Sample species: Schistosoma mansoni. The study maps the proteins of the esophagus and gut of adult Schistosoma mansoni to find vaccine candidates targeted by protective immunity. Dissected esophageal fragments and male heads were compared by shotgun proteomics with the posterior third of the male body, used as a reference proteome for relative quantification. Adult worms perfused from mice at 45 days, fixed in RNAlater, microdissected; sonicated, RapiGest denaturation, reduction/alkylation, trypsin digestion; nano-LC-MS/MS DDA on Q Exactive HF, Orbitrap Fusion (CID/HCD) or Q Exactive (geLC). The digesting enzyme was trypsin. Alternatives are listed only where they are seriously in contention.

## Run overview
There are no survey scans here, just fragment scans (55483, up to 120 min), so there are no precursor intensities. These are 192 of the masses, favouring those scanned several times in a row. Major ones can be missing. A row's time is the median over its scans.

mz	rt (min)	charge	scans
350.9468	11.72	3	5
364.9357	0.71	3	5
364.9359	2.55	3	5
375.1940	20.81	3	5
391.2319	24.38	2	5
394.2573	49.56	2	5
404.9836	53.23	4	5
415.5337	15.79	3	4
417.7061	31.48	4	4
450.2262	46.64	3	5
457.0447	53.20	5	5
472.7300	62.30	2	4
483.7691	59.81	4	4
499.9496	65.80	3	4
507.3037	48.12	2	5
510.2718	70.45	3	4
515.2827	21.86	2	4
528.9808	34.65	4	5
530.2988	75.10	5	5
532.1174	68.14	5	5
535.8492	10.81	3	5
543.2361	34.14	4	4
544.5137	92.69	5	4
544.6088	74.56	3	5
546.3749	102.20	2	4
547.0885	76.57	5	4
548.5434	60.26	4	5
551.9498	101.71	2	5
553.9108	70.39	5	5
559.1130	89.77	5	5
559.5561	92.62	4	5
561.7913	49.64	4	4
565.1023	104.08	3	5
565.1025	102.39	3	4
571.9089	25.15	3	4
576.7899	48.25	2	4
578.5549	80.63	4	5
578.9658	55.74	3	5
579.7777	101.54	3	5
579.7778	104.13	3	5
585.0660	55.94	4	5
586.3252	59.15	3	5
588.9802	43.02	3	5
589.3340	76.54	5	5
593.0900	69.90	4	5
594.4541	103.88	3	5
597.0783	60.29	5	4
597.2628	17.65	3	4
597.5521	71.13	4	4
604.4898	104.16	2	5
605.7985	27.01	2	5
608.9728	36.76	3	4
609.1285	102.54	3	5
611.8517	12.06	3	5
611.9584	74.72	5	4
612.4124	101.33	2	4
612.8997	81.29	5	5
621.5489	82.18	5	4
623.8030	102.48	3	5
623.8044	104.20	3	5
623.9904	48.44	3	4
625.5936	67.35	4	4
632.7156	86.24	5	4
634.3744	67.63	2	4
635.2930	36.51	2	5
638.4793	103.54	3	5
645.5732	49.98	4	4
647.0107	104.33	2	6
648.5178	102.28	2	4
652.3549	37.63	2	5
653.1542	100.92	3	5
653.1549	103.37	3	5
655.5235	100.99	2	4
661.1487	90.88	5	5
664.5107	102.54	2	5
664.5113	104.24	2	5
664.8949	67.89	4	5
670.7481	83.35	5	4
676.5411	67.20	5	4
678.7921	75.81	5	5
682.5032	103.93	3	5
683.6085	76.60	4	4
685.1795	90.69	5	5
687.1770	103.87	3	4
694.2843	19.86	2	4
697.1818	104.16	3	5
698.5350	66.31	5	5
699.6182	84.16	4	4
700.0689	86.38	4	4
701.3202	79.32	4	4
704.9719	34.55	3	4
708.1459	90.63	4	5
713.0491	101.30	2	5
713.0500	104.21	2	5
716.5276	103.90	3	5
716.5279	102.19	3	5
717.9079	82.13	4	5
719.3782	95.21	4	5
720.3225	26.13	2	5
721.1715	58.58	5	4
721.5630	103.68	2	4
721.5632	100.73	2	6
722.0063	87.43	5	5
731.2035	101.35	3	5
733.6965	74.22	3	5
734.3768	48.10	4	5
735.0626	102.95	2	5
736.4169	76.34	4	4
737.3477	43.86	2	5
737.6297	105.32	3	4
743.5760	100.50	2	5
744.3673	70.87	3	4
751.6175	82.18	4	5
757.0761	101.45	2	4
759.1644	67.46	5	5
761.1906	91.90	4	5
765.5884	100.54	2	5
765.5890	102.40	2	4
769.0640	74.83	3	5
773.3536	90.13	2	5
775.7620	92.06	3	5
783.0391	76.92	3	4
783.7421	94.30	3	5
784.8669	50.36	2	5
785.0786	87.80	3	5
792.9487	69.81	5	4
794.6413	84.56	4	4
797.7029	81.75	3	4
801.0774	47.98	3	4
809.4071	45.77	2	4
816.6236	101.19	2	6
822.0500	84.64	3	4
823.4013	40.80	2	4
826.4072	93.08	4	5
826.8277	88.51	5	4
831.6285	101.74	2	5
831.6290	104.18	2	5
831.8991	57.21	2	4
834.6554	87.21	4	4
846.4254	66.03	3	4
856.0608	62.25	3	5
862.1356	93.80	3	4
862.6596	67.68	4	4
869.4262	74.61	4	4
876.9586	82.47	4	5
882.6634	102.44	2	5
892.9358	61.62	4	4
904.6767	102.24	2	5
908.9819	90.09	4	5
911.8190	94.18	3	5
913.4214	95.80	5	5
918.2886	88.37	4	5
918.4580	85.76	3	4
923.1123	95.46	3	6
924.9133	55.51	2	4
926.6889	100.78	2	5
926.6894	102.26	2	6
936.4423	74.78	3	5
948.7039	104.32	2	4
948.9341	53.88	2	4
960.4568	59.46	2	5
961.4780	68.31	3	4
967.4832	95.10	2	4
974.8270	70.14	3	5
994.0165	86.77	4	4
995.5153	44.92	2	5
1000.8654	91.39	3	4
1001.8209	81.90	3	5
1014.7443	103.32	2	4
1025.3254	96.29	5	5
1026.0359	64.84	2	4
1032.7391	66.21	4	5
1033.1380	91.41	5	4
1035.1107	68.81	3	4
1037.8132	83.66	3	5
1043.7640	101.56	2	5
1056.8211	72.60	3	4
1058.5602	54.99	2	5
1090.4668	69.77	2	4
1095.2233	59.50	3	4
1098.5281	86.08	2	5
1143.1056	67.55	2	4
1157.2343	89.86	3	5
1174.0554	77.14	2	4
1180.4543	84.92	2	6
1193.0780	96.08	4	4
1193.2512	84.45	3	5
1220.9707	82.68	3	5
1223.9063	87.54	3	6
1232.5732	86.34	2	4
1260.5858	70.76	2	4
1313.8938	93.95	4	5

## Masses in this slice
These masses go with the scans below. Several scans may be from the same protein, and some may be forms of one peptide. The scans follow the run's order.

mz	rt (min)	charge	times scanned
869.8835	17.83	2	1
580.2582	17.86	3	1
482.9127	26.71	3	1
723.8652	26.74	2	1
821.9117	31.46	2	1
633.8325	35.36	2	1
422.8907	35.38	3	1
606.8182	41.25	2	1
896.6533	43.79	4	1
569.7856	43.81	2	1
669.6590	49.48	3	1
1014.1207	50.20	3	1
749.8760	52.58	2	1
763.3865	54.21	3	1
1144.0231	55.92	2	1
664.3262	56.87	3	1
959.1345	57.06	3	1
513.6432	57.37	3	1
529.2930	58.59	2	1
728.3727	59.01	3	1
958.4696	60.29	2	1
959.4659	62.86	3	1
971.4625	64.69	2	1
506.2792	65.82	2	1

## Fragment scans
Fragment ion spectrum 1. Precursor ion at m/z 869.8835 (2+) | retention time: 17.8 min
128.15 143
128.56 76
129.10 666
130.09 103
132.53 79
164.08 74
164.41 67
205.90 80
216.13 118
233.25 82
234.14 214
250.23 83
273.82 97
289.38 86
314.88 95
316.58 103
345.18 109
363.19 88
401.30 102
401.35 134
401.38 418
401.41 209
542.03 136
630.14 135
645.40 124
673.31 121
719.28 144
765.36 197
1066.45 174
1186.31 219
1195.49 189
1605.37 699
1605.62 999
Interpreted peaks: 234.14 y2 +SK, 363.19 y3 +E, 765.36 y7, 1066.45 y10 +GED, 1195.49 y11 +E, 673.31 b6, 129.10 y1-H2O, 130.09 y1-NH3, 216.13 y2-H2O, 345.18 y3-H2O
Candidate: KNDSVEGEDATTEESK
Confidence: fairly confident, 90%
Lower-ranked matches: none
From: Lupus la ribonucleoprotein, putative (C4QIH2)

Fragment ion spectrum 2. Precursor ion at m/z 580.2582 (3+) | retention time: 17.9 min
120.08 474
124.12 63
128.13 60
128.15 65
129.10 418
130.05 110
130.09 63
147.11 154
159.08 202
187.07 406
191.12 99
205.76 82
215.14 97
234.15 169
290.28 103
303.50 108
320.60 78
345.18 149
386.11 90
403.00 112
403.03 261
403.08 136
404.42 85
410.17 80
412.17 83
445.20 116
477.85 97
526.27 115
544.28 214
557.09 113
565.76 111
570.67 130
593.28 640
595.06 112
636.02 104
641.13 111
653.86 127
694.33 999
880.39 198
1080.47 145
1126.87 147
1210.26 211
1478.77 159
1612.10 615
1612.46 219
Interpreted peaks: 147.11 y1 +K, 234.15 y2 +S, 593.28 y5 +TEE, 694.33 y6 +T, 880.39 y8 +DA, 445.20 b4, 544.28 b5 +V, 129.10 y1-H2O, 130.09 y1-NH3, 345.18 y3-H2O, 526.27 b5-H2O
Candidate: KNDSVEGEDATTEESK
Confidence: fairly confident, 90%
Lower-ranked matches: none
From: Lupus la ribonucleoprotein, putative (C4QIH2)

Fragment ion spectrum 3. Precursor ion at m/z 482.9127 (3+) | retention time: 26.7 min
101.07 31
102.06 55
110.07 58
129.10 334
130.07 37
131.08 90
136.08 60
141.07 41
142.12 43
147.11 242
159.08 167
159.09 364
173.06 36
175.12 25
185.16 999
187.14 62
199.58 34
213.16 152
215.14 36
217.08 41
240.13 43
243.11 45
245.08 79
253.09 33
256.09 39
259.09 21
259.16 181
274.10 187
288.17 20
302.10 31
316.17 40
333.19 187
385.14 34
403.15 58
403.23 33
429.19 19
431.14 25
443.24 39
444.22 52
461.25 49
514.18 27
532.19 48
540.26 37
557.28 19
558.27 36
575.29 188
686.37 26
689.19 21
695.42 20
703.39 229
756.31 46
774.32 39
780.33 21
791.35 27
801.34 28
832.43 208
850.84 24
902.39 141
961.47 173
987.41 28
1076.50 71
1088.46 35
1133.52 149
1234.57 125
Interpreted peaks: 147.11 y1 +K, 333.19 y2 +W, 461.25 y3 +Q, 575.29 y4 +N, 703.39 y5 +K, 832.43 y6 +E, 961.47 y7 +E, 1076.50 y8 +D, 1133.52 y9 +G, 1234.57 y10 +T, 213.16 b2 +VI, 129.10 y1-H2O, 316.17 y2-NH3, 443.24 y3-H2O, 444.22 y3-NH3, 557.28 y4-H2O, 558.27 y4-NH3, 686.37 y5-NH3, 185.16 a2, 131.08 int TG-CO, 141.07 int TG-H2O, 159.08 int TG, 173.06 int GD, 187.14 int IT-CO, 215.14 int IT, 217.08 int DE-CO, 243.11 int NQ, 245.08 int DE, 256.09 int TGD-H2O, 259.09 int EE, 274.10 int TGD, 302.10 int GDE, 403.15 int TGDE, 429.19 int NQW, 431.14 int GDEE, 101.07 imm Q, 102.06 imm E, 159.09 imm W
Candidate: VITGDEEKNQWK
Confidence: confident, 99%
Lower-ranked matches: none
From: Lupus la ribonucleoprotein, putative (C4QIH2)

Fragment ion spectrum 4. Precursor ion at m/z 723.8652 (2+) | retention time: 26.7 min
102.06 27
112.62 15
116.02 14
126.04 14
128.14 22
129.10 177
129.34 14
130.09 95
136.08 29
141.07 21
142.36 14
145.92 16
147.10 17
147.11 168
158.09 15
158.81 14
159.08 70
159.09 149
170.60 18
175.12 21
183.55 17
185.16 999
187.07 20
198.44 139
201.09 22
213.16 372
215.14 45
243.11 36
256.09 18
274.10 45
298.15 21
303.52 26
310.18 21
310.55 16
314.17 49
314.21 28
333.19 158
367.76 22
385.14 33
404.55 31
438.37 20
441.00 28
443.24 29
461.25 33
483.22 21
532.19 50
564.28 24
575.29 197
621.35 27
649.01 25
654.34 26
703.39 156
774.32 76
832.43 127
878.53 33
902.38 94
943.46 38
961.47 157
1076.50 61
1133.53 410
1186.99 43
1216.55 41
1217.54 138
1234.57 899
Same neutral mass as scan 3, at another charge and at about the same time. Recurring here: that scan's y3, y4, y5, y6, y7, y8, y9 and y10.
Interpreted peaks: 147.11 y1 +K, 333.19 y2 +W, 461.25 y3 +Q, 575.29 y4 +N, 703.39 y5 +K, 832.43 y6 +E, 961.47 y7 +E, 1076.50 y8 +D, 1133.53 y9 +G, 1234.57 y10 +T, 213.16 b2 +VI, 314.21 b3 +T, 129.10 y1-H2O, 130.09 y1-NH3, 443.24 y3-H2O, 943.46 y7-H2O, 1216.55 y10-H2O, 1217.54 y10-NH3, 185.16 a2, 141.07 int TG-H2O, 159.08 int TG, 215.14 int IT, 243.11 int NQ, 256.09 int TGD-H2O, 274.10 int TGD, 102.06 imm E, 159.09 imm W
Candidate: VITGDEEKNQWK
Confidence: confident, 99%
Lower-ranked matches: none
From: Lupus la ribonucleoprotein, putative (C4QIH2)

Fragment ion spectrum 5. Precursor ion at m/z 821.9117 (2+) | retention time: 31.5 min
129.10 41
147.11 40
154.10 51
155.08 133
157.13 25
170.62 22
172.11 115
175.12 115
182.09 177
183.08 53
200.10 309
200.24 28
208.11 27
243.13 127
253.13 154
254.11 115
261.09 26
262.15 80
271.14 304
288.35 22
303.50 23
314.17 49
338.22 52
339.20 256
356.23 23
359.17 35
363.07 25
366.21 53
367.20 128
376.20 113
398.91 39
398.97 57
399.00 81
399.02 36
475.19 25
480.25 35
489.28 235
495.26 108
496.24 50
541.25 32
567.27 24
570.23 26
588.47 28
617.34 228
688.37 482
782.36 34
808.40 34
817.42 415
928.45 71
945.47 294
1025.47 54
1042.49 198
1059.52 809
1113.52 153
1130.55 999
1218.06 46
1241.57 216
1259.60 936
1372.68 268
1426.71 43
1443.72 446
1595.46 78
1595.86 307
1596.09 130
Interpreted peaks: 175.12 y1 +R, 262.15 y2 +S, 376.20 y3 +N, 489.28 y4 +L, 617.34 y5 +Q, 688.37 y6 +A, 817.42 y7 +E, 945.47 y8 +Q, 1059.52 y9 +N, 1130.55 y10 +A, 1259.60 y11 +E, 1372.68 y12 +L, 1443.72 y13 +A, 200.10 b2 +QA, 271.14 b3 +A, 359.17 y3-NH3, 928.45 y8-NH3, 1042.49 y9-NH3, 1113.52 y10-NH3, 182.09 b2-H2O, 183.08 b2-NH3, 253.13 b3-H2O, 254.11 b3-NH3, 366.21 b4-H2O, 367.20 b4-NH3, 495.26 b5-H2O, 496.24 b5-NH3, 567.27 b6-NH3, 808.40 b8-H2O, 172.11 a2, 243.13 int LE, 314.17 int ALE
Candidate: QAALEANQEAQLNSR
Confidence: confident, 99%
Lower-ranked matches: none
From: Lupus la ribonucleoprotein, putative (C4QIH2)

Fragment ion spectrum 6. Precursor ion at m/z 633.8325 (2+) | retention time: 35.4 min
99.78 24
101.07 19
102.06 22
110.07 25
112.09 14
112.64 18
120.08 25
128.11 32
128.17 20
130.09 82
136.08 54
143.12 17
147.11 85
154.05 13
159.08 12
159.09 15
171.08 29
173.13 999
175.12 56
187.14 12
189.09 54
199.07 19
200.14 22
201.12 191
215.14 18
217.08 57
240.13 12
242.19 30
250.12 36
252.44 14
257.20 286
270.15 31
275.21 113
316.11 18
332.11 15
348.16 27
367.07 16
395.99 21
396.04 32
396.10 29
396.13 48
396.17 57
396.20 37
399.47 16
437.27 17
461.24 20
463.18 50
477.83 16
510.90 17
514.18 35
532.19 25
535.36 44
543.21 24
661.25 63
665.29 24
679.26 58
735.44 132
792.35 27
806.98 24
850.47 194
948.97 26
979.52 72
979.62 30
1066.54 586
Interpreted peaks: 147.11 y1 +K, 275.21 y2 +K, 535.36 y4 +FI, 735.44 y6 +AE, 850.47 y7 +D, 979.52 y8 +E, 1066.54 y9 +S, 201.12 b2 +SL, 130.09 y1-NH3, 257.20 y2-H2O, 270.15 b3-H2O, 173.13 a2, 189.09 int SE-CO, 199.07 int SE-H2O, 217.08 int SE, 242.19 int IK, 316.11 int EDA, 332.11 int SED, 348.16 int AEF, 461.24 int AEFI, 463.18 int DAEF, 102.06 imm E, 120.08 imm F
Candidate: SLSEDAEFIKK
Confidence: confident, 99%
Lower-ranked matches: none
From: Lupus la ribonucleoprotein, putative (C4QIH2)

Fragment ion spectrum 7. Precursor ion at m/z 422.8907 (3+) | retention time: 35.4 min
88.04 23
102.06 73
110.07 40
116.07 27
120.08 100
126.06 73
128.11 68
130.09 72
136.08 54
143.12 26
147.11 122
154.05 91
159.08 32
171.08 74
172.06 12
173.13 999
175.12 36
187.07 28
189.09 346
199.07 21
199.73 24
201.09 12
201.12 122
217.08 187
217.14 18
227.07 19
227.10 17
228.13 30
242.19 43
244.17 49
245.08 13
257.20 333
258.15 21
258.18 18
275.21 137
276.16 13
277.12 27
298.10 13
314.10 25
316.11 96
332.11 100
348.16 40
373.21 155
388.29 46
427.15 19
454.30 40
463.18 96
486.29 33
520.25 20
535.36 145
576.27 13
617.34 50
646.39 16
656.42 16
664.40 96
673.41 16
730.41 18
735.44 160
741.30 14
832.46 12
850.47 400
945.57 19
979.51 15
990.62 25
The same neutral mass as scan 6, at another charge and at about the same time. The peaks in common include that scan's b2, y1, y2, y4, y6, y7 and y8.
Interpreted peaks: 147.11 y1 +K, 275.21 y2 +K, 388.29 y3 +I, 535.36 y4 +F, 664.40 y5 +E, 735.44 y6 +A, 850.47 y7 +D, 979.51 y8 +E, 201.12 b2 +SL, 130.09 y1-NH3, 257.20 y2-H2O, 258.18 y2-NH3, 646.39 y5-H2O, 832.46 y7-H2O, 173.13 a2, 159.08 int DA-CO, 187.07 int DA, 189.09 int SE-CO, 199.07 int SE-H2O, 201.09 int AE, 217.08 int SE, 227.07 int ED-H2O, 242.19 int IK, 245.08 int ED, 277.12 int EF, 298.10 int EDA-H2O, 314.10 int SED-H2O, 316.11 int EDA, 332.11 int SED, 348.16 int AEF, 463.18 int DAEF, 88.04 imm D, 102.06 imm E, 120.08 imm F
Candidate: SLSEDAEFIKK
Confidence: confident, 99%
Lower-ranked matches: none
From: Lupus la ribonucleoprotein, putative (C4QIH2)

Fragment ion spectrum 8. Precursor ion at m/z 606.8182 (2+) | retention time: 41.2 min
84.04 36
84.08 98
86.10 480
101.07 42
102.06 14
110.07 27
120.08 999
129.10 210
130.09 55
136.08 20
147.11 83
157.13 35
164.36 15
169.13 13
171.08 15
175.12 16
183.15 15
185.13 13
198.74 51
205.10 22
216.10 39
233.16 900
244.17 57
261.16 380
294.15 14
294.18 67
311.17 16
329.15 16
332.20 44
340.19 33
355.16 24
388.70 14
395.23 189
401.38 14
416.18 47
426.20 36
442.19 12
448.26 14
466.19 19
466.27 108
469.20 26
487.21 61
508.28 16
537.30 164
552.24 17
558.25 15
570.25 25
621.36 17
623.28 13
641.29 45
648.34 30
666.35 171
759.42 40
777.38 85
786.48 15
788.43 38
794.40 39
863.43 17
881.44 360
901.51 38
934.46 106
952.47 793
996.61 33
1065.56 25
Interpreted peaks: 147.11 y1 +K, 294.18 y2 +F, 395.23 y3 +T, 466.27 y4 +A, 537.30 y5 +A, 666.35 y6 +E, 794.40 y7 +Q, 881.44 y8 +S, 952.47 y9 +A, 1065.56 y10 +L, 261.16 b2 +FL, 332.20 b3 +A, 129.10 y1-H2O, 130.09 y1-NH3, 448.26 y4-H2O, 648.34 y6-H2O, 777.38 y7-NH3, 388.70 y7-H2O^2, 863.43 y8-H2O, 934.46 y9-H2O, 233.16 a2, 157.13 int LA-CO, 185.13 int LA, 216.10 int SQ, 329.15 int QEA, 416.18 int ASQE, 84.04 imm E-H2O, 84.08 imm K-NH3, 86.10 imm L/I, 101.07 imm Q, 102.06 imm E, 120.08 imm F
Candidate: FLASQEAATFK
Confidence: confident, 99%
Lower-ranked matches: none
From: Lupus la ribonucleoprotein, putative (C4QIH2)

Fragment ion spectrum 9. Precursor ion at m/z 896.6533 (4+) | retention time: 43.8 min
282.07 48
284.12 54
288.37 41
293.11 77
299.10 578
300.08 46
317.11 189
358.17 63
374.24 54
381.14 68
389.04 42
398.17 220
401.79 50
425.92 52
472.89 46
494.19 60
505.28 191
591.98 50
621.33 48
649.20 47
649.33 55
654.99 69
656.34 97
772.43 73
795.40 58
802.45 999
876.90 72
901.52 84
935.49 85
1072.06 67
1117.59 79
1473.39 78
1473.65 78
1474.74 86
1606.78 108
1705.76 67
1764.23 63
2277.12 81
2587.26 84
Interpreted peaks: 374.24 y3 +NLK, 505.28 y4 +M, 802.45 y7 +PTV, 901.52 y8 +V, 1117.59 y10 +SE, 795.40 y15^2, 317.11 b3 +NDS, 299.10 b3-H2O, 300.08 b3-NH3, 398.17 b4-H2O, 358.17 int N[Deamidated]GGK, 656.34 int PTVMNL
Candidate: NDSVEGEDATTEESKESSVN[Deamidated]GGKDSEVPTVMNLK
Confidence: tentative, 60%
Lower-ranked matches: none
From: Lupus la ribonucleoprotein, putative (C4QIH2), if the peptide is right

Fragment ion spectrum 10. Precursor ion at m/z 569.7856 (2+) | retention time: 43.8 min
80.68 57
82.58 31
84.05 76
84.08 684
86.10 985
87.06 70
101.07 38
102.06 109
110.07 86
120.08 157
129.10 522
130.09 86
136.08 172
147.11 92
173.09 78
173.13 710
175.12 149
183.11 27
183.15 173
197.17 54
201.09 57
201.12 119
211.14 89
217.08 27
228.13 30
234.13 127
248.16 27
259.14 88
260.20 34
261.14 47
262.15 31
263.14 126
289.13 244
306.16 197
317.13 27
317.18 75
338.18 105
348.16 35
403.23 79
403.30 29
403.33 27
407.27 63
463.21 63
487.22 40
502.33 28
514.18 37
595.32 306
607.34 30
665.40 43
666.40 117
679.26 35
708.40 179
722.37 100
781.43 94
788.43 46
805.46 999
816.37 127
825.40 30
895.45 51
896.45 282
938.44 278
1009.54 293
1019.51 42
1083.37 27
Against scan 7, the neutral mass is about 128.09 Da lighter. Recurring here: that scan's b2 and y1. Moved by the same mass: that scan's y3 to 260.20 (y2 here), y4 to 407.27 (y3 here), y6 to 607.34 (y5 here), y7 to 722.37 (y6 here).
Interpreted peaks: 147.11 y1 +K, 260.20 y2 +I, 407.27 y3 +F, 607.34 y5 +AE, 722.37 y6 +D, 938.44 y8 +SE, 201.12 b2 +SL, 129.10 y1-H2O, 130.09 y1-NH3, 183.11 b2-H2O, 173.13 a2, 348.16 int AEF, 84.05 imm E-H2O, 84.08 imm K-NH3, 86.10 imm L/I, 102.06 imm E, 120.08 imm F
Candidate: SLSEDAEFIK
Confidence: confident, 99%
Lower-ranked matches: none
From: Lupus la ribonucleoprotein, putative (C4QIH2)

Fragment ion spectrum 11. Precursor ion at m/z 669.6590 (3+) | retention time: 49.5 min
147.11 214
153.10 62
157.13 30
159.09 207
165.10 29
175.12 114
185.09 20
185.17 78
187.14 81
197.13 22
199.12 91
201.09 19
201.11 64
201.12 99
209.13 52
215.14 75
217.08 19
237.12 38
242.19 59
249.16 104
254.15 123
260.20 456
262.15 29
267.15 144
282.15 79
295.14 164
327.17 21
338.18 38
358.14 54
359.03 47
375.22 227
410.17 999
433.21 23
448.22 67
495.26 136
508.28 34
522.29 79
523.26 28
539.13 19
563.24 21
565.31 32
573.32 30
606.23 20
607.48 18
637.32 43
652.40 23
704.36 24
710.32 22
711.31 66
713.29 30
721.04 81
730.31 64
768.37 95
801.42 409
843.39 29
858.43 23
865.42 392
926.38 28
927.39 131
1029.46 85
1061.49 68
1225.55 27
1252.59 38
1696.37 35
Interpreted peaks: 147.11 y1 +K, 260.20 y2 +I, 508.28 y4 +TM[Oxidation], 637.32 y5 +E, 768.37 y6 +M, 865.42 y7 +P, 433.21 y7^2, 201.09 b2 +EA, 843.39 b8, 1029.46 b9 +W, 242.19 y2-H2O, 573.32 y5-CH4SO, 704.36 y6-CH4SO, 801.42 y7-CH4SO, 282.15 b3-H2O, 327.17 b6-H2O^2, 358.14 int PME, 606.23 int PMETM[Oxidation], 159.09 imm W
Candidate: EAVKENDGWIPMETM[Oxidation]IK
Confidence: confident, 98%
Lower-ranked matches: none
From: Lupus la ribonucleoprotein, putative (C4QIH2)

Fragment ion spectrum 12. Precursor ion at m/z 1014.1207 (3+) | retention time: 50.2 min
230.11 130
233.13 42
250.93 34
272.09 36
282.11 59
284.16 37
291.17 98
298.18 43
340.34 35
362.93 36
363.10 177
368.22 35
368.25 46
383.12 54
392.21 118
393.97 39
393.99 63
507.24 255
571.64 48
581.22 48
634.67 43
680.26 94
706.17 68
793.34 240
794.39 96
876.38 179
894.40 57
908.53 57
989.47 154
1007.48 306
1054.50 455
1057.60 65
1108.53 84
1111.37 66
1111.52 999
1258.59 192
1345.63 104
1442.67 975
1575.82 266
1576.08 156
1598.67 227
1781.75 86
Interpreted peaks: 291.17 y3 +SGK, 392.21 y4 +T, 507.24 y5 +D, 794.39 y8 +STV, 1054.50 y10 +PY, 1111.52 y11 +G, 1258.59 y12 +F, 1345.63 y13 +S, 1442.67 y14 +P, 680.26 b6, 793.34 b7 +I, 894.40 b8 +T, 1007.48 b9 +L, 1108.53 b10 +T, 1598.67 b14, 282.11 b3-NH3, 876.38 b8-H2O, 989.47 b9-H2O, 230.11 int TQ, 363.10 int SC[Carbamidomethyl]D
Candidate: SPNHEDITLTQSC[Carbamidomethyl]DPSFGPYSTVDTSGK
Confidence: confident, 99%
Lower-ranked matches: none
From: Galectin domain-containing protein (A0A3Q0KNB5)

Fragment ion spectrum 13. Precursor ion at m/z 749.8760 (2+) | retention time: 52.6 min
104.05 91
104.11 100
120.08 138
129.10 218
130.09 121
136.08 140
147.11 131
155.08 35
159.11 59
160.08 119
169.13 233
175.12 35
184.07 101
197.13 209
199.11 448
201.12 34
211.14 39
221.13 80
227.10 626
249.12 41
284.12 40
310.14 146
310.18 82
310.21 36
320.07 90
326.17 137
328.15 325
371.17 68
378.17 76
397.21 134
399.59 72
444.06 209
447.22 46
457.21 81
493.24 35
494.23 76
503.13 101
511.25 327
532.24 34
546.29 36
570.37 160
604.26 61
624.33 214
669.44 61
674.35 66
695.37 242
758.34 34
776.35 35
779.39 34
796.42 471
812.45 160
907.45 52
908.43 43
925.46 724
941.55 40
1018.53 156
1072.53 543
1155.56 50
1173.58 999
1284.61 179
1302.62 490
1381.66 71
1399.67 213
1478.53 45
Interpreted peaks: 147.11 y1 +K, 310.18 y2 +Y, 397.21 y3 +S, 511.25 y4 +N, 624.33 y5 +L, 695.37 y6 +A, 796.42 y7 +T, 925.46 y8 +E, 1072.53 y9 +F, 1173.58 y10 +T, 1302.62 y11 +E, 1399.67 y12 +P, 197.13 b2 +VP, 326.17 b3 +E, 129.10 y1-H2O, 130.09 y1-NH3, 493.24 y4-H2O, 494.23 y4-NH3, 779.39 y7-NH3, 907.45 y8-H2O, 908.43 y8-NH3, 1155.56 y10-H2O, 1284.61 y11-H2O, 1381.66 y12-H2O, 169.13 a2, 199.11 int PE-CO, 221.13 int TF-CO, 227.10 int PE, 249.12 int TF, 310.14 int PET-H2O, 328.15 int PET, 378.17 int ETF, 604.26 int PETFE, 120.08 imm F, 136.08 imm Y
Candidate: VPETFETALNSYK
Confidence: confident, 99%
Lower-ranked matches: none
From: Lupus la ribonucleoprotein, putative (C4QIH2)

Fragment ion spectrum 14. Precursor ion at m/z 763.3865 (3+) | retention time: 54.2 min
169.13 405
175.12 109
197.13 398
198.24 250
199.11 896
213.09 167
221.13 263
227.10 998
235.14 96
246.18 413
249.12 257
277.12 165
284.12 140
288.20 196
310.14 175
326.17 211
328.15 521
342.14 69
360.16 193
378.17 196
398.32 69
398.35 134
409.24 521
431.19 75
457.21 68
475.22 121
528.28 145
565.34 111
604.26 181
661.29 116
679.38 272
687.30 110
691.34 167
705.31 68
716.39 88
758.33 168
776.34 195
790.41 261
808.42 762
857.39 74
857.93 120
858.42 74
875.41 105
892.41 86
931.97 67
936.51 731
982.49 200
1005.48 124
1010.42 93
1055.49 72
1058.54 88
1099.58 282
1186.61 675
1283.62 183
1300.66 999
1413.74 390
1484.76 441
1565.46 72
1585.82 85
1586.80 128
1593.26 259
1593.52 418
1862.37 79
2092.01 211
Relative to scan 13, this peptide measures about 789.40 Da heavier. Recurring here: scan 13's b2 and b3. Shifted by that mass: that scan's y1 to 936.51 (y8 here), y2 to 1099.58 (y9 here), y3 to 1186.61 (y10 here), y4 to 1300.66 (y11 here), y5 to 1413.74 (y12 here).
Interpreted peaks: 246.18 y2 +VK, 409.24 y3 +Y, 565.34 y5 +GV, 679.38 y6 +N, 808.42 y7 +E, 936.51 y8 +K, 1099.58 y9 +Y, 1186.61 y10 +S, 1300.66 y11 +N, 1413.74 y12 +L, 1484.76 y13 +A, 1585.82 y14 +T, 857.93 y15^2 +E, 2092.01 y18 +ETF, 197.13 b2 +VP, 326.17 b3 +E, 875.41 b8, 790.41 y7-H2O, 1283.62 y11-NH3, 857.39 b8-H2O, 169.13 a2, 199.11 int PE-CO, 221.13 int TF-CO, 227.10 int PE, 249.12 int TF, 277.12 int FE, 310.14 int PET-H2O, 328.15 int PET, 360.16 int ETF-H2O, 378.17 int ETF, 475.22 int PETF, 604.26 int PETFE, 705.31 int PETFET
Candidate: VPETFETALNSYKENGVYVK
Confidence: confident, 99%
Lower-ranked matches: none
From: Lupus la ribonucleoprotein, putative (C4QIH2)

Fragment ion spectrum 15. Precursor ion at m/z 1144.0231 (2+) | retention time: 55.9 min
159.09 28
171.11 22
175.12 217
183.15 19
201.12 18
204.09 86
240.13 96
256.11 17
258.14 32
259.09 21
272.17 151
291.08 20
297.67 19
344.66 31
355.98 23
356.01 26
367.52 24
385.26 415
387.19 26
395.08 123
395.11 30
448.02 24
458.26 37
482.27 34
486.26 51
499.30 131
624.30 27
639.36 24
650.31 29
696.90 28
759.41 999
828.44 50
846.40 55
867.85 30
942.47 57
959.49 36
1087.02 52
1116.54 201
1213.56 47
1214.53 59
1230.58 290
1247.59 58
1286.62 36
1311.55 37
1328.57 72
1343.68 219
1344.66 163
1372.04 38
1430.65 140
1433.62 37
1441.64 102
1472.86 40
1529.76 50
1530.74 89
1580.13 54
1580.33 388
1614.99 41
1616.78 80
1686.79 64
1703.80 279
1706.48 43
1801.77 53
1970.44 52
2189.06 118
Interpreted peaks: 175.12 y1 +R, 385.26 y3 +PI, 499.30 y4 +N, 759.41 y6 +PY, 1214.53 y10, 1328.57 y11 +N, 1441.64 y12 +L, 258.14 b2 +KE, 387.19 b3 +E, 486.26 b4 +V, 846.40 b7 +SSW, 959.49 b8 +L, 1247.59 b11 +NSS, 624.30 b11^2, 482.27 y4-NH3, 828.44 y7-H3PO4, 1116.54 y10-H3PO4, 1311.55 y11-NH3, 1343.68 y12-H3PO4, 1529.76 y13-H3PO4, 1616.78 y14-H3PO4, 240.13 b2-H2O, 1230.58 b11-NH3, 1430.65 b13-H3PO4, 458.26 a4, 259.09 int EE, 159.09 imm W
Candidate: KEEVSSWLNSSNS[Phospho]PYNPIR
Confidence: confident, 99%
Lower-ranked matches: none
From: Galectin domain-containing protein (A0A3Q0KNB5)

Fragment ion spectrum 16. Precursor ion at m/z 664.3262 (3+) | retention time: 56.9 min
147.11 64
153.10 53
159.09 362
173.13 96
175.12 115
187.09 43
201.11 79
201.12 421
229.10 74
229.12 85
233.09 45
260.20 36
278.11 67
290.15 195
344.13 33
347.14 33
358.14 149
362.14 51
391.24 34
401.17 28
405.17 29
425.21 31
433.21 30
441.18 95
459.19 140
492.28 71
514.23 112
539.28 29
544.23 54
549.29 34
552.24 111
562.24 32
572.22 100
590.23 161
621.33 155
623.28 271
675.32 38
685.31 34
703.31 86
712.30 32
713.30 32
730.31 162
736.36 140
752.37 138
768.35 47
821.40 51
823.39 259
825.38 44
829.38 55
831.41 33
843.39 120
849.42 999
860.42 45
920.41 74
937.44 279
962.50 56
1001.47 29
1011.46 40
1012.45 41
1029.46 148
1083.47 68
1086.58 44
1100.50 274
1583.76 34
Compared with scan 11, the neutral mass is about 16.00 Da lighter. Shared peaks include scan 11's b8, b9, y1 and y2. Moved by the same mass, divided by the ion's charge: scan 11's y4 to 492.28, y5 to 621.33, y6 to 752.37, y7 to 849.42, y7^2 to 425.21.
Interpreted peaks: 147.11 y1 +K, 260.20 y2 +I, 391.24 y3 +M, 492.28 y4 +T, 621.33 y5 +E, 752.37 y6 +M, 849.42 y7 +P, 425.21 y7^2, 962.50 y8 +I, 843.39 b8, 1029.46 b9 +W, 831.41 y7-H2O, 539.28 b5-H2O, 768.35 b7-H2O, 825.38 b8-H2O, 1011.46 b9-H2O, 1012.45 b9-NH3, 1001.47 a9, 344.13 int MET-H2O, 358.14 int PME, 362.14 int MET, 459.19 int PMET, 590.23 int PMETM, 703.31 int PMETMI, 159.09 imm W
Candidate: EAVKENDGWIPMETMIK
Confidence: confident, 98%
Lower-ranked matches: none
From: Lupus la ribonucleoprotein, putative (C4QIH2)

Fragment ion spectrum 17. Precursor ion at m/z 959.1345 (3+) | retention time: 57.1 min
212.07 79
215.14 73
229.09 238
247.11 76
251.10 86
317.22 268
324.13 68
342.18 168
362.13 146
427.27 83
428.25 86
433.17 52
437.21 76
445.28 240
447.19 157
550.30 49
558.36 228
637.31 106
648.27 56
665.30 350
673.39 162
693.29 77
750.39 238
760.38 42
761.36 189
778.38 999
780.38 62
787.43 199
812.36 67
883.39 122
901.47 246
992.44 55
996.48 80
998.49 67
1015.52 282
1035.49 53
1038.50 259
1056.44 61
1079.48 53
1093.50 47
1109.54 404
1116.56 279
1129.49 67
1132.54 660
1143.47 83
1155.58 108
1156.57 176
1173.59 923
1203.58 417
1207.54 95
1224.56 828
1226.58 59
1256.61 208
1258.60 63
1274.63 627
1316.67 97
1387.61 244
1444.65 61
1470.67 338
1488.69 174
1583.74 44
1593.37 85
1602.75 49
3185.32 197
Interpreted peaks: 317.22 y3 +GIK, 445.28 y4 +Q, 558.36 y5 +I, 673.39 y6 +D, 787.43 y7 +N, 901.47 y8 +N, 1015.52 y9 +N, 1116.56 y10 +T, 1173.59 y11 +G, 1274.63 y12 +T, 229.09 b2 +NN, 342.18 b3 +L, 665.30 b6 +ADH, 778.38 b7 +L, 1038.50 b9 +PY, 1109.54 b10 +A, 1224.56 b11 +D, 427.27 y4-H2O, 428.25 y4-NH3, 998.49 y9-NH3, 1155.58 y11-H2O, 1156.57 y11-NH3, 1256.61 y12-H2O, 1258.60 y23-H2O^2, 212.07 b2-NH3, 648.27 b6-NH3, 760.38 b7-H2O, 761.36 b7-NH3, 1207.54 b11-NH3, 1470.67 b13-H2O, 1583.74 b14-H2O, 1093.50 b20-NH3^2, 637.31 a6, 750.39 a7, 215.14 int TL, 324.13 int ADH, 437.21 int LADH, 447.19 int PYAD
Candidate: NNLADHLPYADYTLTGTNNNDIQGIK
Confidence: confident, 99%
Lower-ranked matches: none
From: Galectin domain-containing protein (A0A3Q0KNB5)

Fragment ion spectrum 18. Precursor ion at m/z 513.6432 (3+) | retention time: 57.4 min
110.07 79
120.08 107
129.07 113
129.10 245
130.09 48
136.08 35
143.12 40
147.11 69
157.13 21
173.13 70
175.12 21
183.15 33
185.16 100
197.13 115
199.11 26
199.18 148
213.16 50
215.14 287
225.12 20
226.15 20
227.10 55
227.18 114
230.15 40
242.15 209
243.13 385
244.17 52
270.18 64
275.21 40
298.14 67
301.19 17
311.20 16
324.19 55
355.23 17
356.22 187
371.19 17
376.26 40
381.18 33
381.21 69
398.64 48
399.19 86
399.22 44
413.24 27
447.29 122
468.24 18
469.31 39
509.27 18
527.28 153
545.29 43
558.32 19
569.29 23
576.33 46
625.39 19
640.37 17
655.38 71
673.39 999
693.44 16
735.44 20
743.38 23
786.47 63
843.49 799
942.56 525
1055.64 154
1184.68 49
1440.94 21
Interpreted peaks: 147.11 y1 +K, 275.21 y2 +K, 376.26 y3 +T, 447.29 y4 +A, 576.33 y5 +E, 673.39 y6 +P, 786.47 y7 +L, 843.49 y8 +G, 942.56 y9 +V, 1055.64 y10 +I, 1184.68 y11 +E, 129.07 b2 +GA, 242.15 b3 +L, 355.23 b4 +L, 129.10 y1-H2O, 130.09 y1-NH3, 558.32 y5-H2O, 655.38 y6-H2O, 735.44 b8-H2O, 185.16 int IV-CO, 199.11 int PE-CO, 199.18 int LL-CO, 213.16 int IV, 215.14 int LE-CO, 225.12 int LE-H2O, 227.10 int PE, 227.18 int LL, 230.15 int TK, 243.13 int LE, 270.18 int IVG, 298.14 int PEA, 301.19 int ATK, 356.22 int LLE, 399.19 int PEAT, 399.22 int EIVG, 527.28 int PEATK
Candidate: GALLEIVGLPEATKK
Confidence: confident, 99%
Lower-ranked matches: none
From: Lupus la ribonucleoprotein, putative (C4QIH2)

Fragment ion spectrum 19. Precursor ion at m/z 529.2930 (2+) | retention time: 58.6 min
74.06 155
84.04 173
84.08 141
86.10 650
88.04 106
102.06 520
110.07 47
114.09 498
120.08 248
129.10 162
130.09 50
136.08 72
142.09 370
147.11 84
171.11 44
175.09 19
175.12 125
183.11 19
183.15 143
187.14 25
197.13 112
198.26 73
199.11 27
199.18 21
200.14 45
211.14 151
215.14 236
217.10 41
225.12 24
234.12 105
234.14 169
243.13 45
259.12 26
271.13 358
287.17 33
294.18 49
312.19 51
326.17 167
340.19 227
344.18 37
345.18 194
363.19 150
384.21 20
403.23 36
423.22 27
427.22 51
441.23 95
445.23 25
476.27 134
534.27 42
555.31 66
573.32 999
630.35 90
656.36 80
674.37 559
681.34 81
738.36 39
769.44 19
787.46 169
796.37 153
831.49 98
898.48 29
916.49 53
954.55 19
Interpreted peaks: 147.11 y1 +K, 234.14 y2 +S, 363.19 y3 +E, 476.27 y4 +L, 573.32 y5 +P, 287.17 y5^2, 674.37 y6 +T, 787.46 y7 +I, 916.49 y8 +E, 142.09 b1 +[Acetyl]-V, 271.13 b2 +E, 384.21 b3 +I, 129.10 y1-H2O, 130.09 y1-NH3, 345.18 y3-H2O, 555.31 y5-H2O, 656.36 y6-H2O, 769.44 y7-H2O, 114.09 a1, 243.13 a2, 171.11 int TP-CO, 183.15 int PL-CO, 187.14 int IT-CO, 197.13 int IT-H2O, 199.11 int TP, 211.14 int PL, 215.14 int IT, 294.18 int ITP-H2O, 312.19 int ITP, 326.17 int EIT-H2O, 340.19 int PLE, 344.18 int EIT, 427.22 int PLES, 441.23 int EITP, 74.06 imm T, 84.04 imm E-H2O, 84.08 imm K-NH3, 86.10 imm L/I, 102.06 imm E
Candidate: [Acetyl]-VEITPLESK
Confidence: confident, 99%
Lower-ranked matches: none
From: Lupus la ribonucleoprotein, putative (C4QIH2)
Probably co-isolated: NFDFMLDR/2 at m/z 529.24, with 175.12 y1, 403.23 y3, 534.27 y4, 681.34 y5, 796.37 y6

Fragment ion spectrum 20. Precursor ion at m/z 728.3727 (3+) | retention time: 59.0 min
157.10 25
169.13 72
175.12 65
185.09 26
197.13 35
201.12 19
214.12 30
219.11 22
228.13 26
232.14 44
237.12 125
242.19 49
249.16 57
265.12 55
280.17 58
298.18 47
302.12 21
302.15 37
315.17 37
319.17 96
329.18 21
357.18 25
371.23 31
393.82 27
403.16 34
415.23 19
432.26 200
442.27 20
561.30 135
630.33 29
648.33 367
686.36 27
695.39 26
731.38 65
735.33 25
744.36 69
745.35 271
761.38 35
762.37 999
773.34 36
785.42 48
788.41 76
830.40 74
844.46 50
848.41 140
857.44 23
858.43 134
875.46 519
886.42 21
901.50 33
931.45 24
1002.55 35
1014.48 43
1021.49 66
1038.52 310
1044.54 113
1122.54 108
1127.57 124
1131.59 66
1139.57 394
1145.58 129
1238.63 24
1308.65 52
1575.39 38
Interpreted peaks: 175.12 y1 +R, 232.14 y2 +G, 319.17 y3 +S, 432.26 y4 +L, 561.30 y5 +E, 648.33 y6 +S, 762.37 y7 +N, 875.46 y8 +L, 1038.52 y9 +Y, 1139.57 y10 +T, 1238.63 y11 +V, 242.19 b2 +LK, 371.23 b3 +E, 442.27 b4 +A, 761.38 b7 +FGD, 848.41 b8 +S, 1044.54 b10 +PV, 1145.58 b11 +T, 1308.65 b12 +Y, 302.15 y3-NH3, 415.23 y4-NH3, 630.33 y6-H2O, 745.35 y7-NH3, 857.44 y8-H2O, 858.43 y8-NH3, 1021.49 y9-NH3, 1122.54 y10-NH3, 315.17 b6-NH3^2, 830.40 b8-H2O, 1127.57 b11-H2O, 157.10 int SP-CO, 169.13 int PV-CO, 185.09 int SP, 197.13 int PV, 201.12 int VT, 219.11 int AF, 228.13 int LN, 237.12 int TY-CO, 265.12 int TY, 280.17 int PVT-H2O, 298.18 int PVT, 329.18 int KEA
Candidate: LKEAFGDSPVTYLNSELSGR
Confidence: confident, 99%
Lower-ranked matches: none
From: Lupus la ribonucleoprotein, putative (C4QIH2)

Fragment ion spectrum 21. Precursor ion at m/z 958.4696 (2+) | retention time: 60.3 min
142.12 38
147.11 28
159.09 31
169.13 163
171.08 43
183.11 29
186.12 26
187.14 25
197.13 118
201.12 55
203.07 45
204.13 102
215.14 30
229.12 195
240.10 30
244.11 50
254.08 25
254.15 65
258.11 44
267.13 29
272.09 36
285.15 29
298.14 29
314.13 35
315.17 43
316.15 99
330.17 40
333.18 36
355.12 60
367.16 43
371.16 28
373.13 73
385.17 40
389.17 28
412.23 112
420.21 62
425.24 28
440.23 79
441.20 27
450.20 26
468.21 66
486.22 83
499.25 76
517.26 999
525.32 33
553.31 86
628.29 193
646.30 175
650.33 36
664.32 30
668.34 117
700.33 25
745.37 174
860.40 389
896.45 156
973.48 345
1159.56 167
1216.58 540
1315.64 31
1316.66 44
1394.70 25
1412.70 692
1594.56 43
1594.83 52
Interpreted peaks: 147.11 y1 +K, 204.13 y2 +G, 333.18 y3 +E, 420.21 y4 +S, 517.26 y5 +P, 646.30 y6 +E, 745.37 y7 +V, 860.40 y8 +D, 973.48 y9 +I, 1159.56 y10 +W, 1216.58 y11 +G, 1412.70 y13 +PV, 229.12 b2 +LD, 316.15 b3 +S, 186.12 y2-H2O, 315.17 y3-H2O, 499.25 y5-H2O, 628.29 y6-H2O, 1394.70 y13-H2O, 298.14 b3-H2O, 385.17 b4-H2O, 486.22 b5-H2O, 201.12 a2, 169.13 int PV-CO, 197.13 int PV, 203.07 int DS, 244.11 int GW, 254.15 int PVG, 314.13 int EPS, 371.16 int PSEG, 440.23 int PVGW, 441.20 int DVEP, 553.31 int PVGWI, 668.34 int PVGWID, 159.09 imm W
Candidate: LDSSTPVGWIDVEPSEGK
Confidence: confident, 99%
Lower-ranked matches: none
From: Lupus la ribonucleoprotein, putative (C4QIH2)

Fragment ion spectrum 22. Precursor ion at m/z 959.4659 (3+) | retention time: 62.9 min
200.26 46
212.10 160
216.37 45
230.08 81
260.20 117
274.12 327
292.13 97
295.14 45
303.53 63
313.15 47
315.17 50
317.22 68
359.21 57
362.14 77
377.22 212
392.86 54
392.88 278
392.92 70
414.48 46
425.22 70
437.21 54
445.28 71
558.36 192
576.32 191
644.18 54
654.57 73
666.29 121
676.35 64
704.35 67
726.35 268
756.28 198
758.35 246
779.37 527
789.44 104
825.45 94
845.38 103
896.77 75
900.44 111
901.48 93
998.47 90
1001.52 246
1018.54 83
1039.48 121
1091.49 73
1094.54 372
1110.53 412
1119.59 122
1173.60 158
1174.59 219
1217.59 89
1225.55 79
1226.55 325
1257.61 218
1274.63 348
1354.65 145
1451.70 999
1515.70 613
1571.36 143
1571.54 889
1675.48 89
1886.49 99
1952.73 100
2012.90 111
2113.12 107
Against scan 17, the neutral mass is about 0.99 Da heavier. Recurring here: that scan's y3, y4, y5, y8, y11 and y12. Shifted by that mass: that scan's b6 to 666.29, b7 to 779.37, b9 to 1039.48, b10 to 1110.53, b11 to 1225.55.
Interpreted peaks: 260.20 y2 +IK, 317.22 y3 +G, 445.28 y4 +Q, 558.36 y5 +I, 901.48 y8 +NND, 1173.60 y11 +GTN, 1274.63 y12 +T, 1174.59 y21^2, 230.08 b2 +NN[Deamidated], 666.29 b6, 779.37 b7 +L, 1039.48 b9 +PY, 1110.53 b10 +A, 1225.55 b11 +D, 1257.61 y12-NH3, 315.17 a3, 437.21 int LADH
Candidate: NN[Deamidated]LADHLPYADYTLTGTNNNDIQGIK
Confidence: leaning, 75%
Lower-ranked matches: N[Deamidated]NLADHLPYADYTLTGTNNNDIQGIK [doubtful, 25%]
From: Galectin domain-containing protein (A0A3Q0KNB5)

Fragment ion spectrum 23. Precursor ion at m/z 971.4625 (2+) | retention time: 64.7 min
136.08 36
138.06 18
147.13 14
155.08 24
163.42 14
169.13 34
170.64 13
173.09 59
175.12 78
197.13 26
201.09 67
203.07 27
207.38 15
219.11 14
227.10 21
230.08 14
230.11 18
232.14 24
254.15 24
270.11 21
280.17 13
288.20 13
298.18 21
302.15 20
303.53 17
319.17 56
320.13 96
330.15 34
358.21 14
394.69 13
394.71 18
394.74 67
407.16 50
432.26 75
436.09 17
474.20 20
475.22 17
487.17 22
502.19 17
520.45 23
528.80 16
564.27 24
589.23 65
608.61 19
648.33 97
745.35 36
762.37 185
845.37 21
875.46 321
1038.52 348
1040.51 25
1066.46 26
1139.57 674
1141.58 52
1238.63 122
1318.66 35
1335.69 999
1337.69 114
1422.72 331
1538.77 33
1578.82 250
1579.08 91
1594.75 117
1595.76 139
Against scan 20, this peptide measures about 241.19 Da lighter. Shared peaks include that scan's y3, y4, y6, y7, y8, y9, y10 and y11. Shifted by that mass: that scan's b4 to 201.09 (b2 here).
Interpreted peaks: 175.12 y1 +R, 232.14 y2 +G, 319.17 y3 +S, 432.26 y4 +L, 648.33 y6 +SE, 762.37 y7 +N, 875.46 y8 +L, 1038.52 y9 +Y, 1139.57 y10 +T, 1238.63 y11 +V, 1335.69 y12 +P, 1422.72 y13 +S, 201.09 b2 +EA, 302.15 y3-NH3, 745.35 y7-NH3, 1318.66 y12-NH3, 330.15 b3-H2O, 502.19 b5-H2O, 589.23 b6-H2O, 173.09 a2, 169.13 int PV-CO, 197.13 int PV, 203.07 int DS, 219.11 int AF, 280.17 int PVT-H2O, 298.18 int PVT, 320.13 int FGD, 407.16 int FGDS, 136.08 imm Y
Candidate: EAFGDSPVTYLNSELSGR
Confidence: confident, 99%
Lower-ranked matches: none
From: Lupus la ribonucleoprotein, putative (C4QIH2)

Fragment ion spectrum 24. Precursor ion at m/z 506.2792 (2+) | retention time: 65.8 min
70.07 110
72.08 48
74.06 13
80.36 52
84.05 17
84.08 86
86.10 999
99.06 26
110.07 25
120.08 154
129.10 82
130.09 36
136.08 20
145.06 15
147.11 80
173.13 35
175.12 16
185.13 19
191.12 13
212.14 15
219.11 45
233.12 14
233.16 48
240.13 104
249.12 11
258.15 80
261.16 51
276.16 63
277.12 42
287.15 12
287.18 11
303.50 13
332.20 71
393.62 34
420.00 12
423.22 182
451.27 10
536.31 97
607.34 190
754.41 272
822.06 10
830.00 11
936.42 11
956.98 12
Interpreted peaks: 147.11 y1 +K, 276.16 y2 +E, 423.22 y3 +F, 536.31 y4 +I, 607.34 y5 +A, 754.41 y6 +F, 145.06 b2 +GS, 258.15 b3 +I, 129.10 y1-H2O, 130.09 y1-NH3, 240.13 b3-H2O, 185.13 int AI, 191.12 int FA-CO, 219.11 int FA, 233.16 int IF-CO, 249.12 int FE-CO, 261.16 int IF, 277.12 int FE, 332.20 int IFA, 84.05 imm E-H2O, 84.08 imm K-NH3, 86.10 imm L/I, 120.08 imm F
Candidate: GSIFAIFEK
Confidence: confident, 99%
Lower-ranked matches: none
From: Lupus la ribonucleoprotein, putative (C4QIH2)

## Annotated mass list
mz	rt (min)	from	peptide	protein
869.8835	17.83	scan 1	KNDSVEGEDATTEESK	Lupus la ribonucleoprotein, putative (C4QIH2)
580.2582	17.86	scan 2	KNDSVEGEDATTEESK	Lupus la ribonucleoprotein, putative (C4QIH2)
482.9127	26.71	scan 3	VITGDEEKNQWK	Lupus la ribonucleoprotein, putative (C4QIH2)
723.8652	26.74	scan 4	VITGDEEKNQWK	Lupus la ribonucleoprotein, putative (C4QIH2)
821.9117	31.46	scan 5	QAALEANQEAQLNSR	Lupus la ribonucleoprotein, putative (C4QIH2)
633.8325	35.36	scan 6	SLSEDAEFIKK	Lupus la ribonucleoprotein, putative (C4QIH2)
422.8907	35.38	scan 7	SLSEDAEFIKK	Lupus la ribonucleoprotein, putative (C4QIH2)
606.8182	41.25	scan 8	FLASQEAATFK	Lupus la ribonucleoprotein, putative (C4QIH2)
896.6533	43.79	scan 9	NDSVEGEDATTEESKESSVN[Deamidated]GGKDSEVPTVMNLK (uncertain)	Lupus la ribonucleoprotein, putative (C4QIH2), if the peptide is right
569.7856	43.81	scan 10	SLSEDAEFIK	Lupus la ribonucleoprotein, putative (C4QIH2)
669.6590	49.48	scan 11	EAVKENDGWIPMETM[Oxidation]IK	Lupus la ribonucleoprotein, putative (C4QIH2)
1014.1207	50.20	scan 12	SPNHEDITLTQSC[Carbamidomethyl]DPSFGPYSTVDTSGK	Galectin domain-containing protein (A0A3Q0KNB5)
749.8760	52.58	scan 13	VPETFETALNSYK	Lupus la ribonucleoprotein, putative (C4QIH2)
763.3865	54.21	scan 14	VPETFETALNSYKENGVYVK	Lupus la ribonucleoprotein, putative (C4QIH2)
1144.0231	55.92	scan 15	KEEVSSWLNSSNS[Phospho]PYNPIR	Galectin domain-containing protein (A0A3Q0KNB5)
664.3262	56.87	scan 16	EAVKENDGWIPMETMIK	Lupus la ribonucleoprotein, putative (C4QIH2)
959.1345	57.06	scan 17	NNLADHLPYADYTLTGTNNNDIQGIK	Galectin domain-containing protein (A0A3Q0KNB5)
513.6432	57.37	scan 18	GALLEIVGLPEATKK	Lupus la ribonucleoprotein, putative (C4QIH2)
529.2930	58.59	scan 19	[Acetyl]-VEITPLESK	Lupus la ribonucleoprotein, putative (C4QIH2)
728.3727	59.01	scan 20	LKEAFGDSPVTYLNSELSGR	Lupus la ribonucleoprotein, putative (C4QIH2)
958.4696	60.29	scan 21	LDSSTPVGWIDVEPSEGK	Lupus la ribonucleoprotein, putative (C4QIH2)
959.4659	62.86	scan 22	NN[Deamidated]LADHLPYADYTLTGTNNNDIQGIK (site uncertain)	Galectin domain-containing protein (A0A3Q0KNB5)
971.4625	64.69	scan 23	EAFGDSPVTYLNSELSGR	Lupus la ribonucleoprotein, putative (C4QIH2)
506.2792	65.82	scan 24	GSIFAIFEK	Lupus la ribonucleoprotein, putative (C4QIH2)

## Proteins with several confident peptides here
- Scans 1, 2, 3, 4, 5, 6, 7, 8, 10, 11, 13, 14, 16, 18, 19, 20, 21, 23 and 24: 15 peptides of Lupus la ribonucleoprotein, putative (C4QIH2). These scans cover residues 2-10, 32-48, 54-64, 89-108, 146-154, 161-171, 202-216, 220-249, 275-292 and 310-341 of its 372 residues. Scan 9 may belong here too.
- Scans 12, 15, 17 and 22: 3 peptides of Galectin domain-containing protein (A0A3Q0KNB5). These scans cover residues 618-645, 664-689 and 801-819 of its 1156 residues.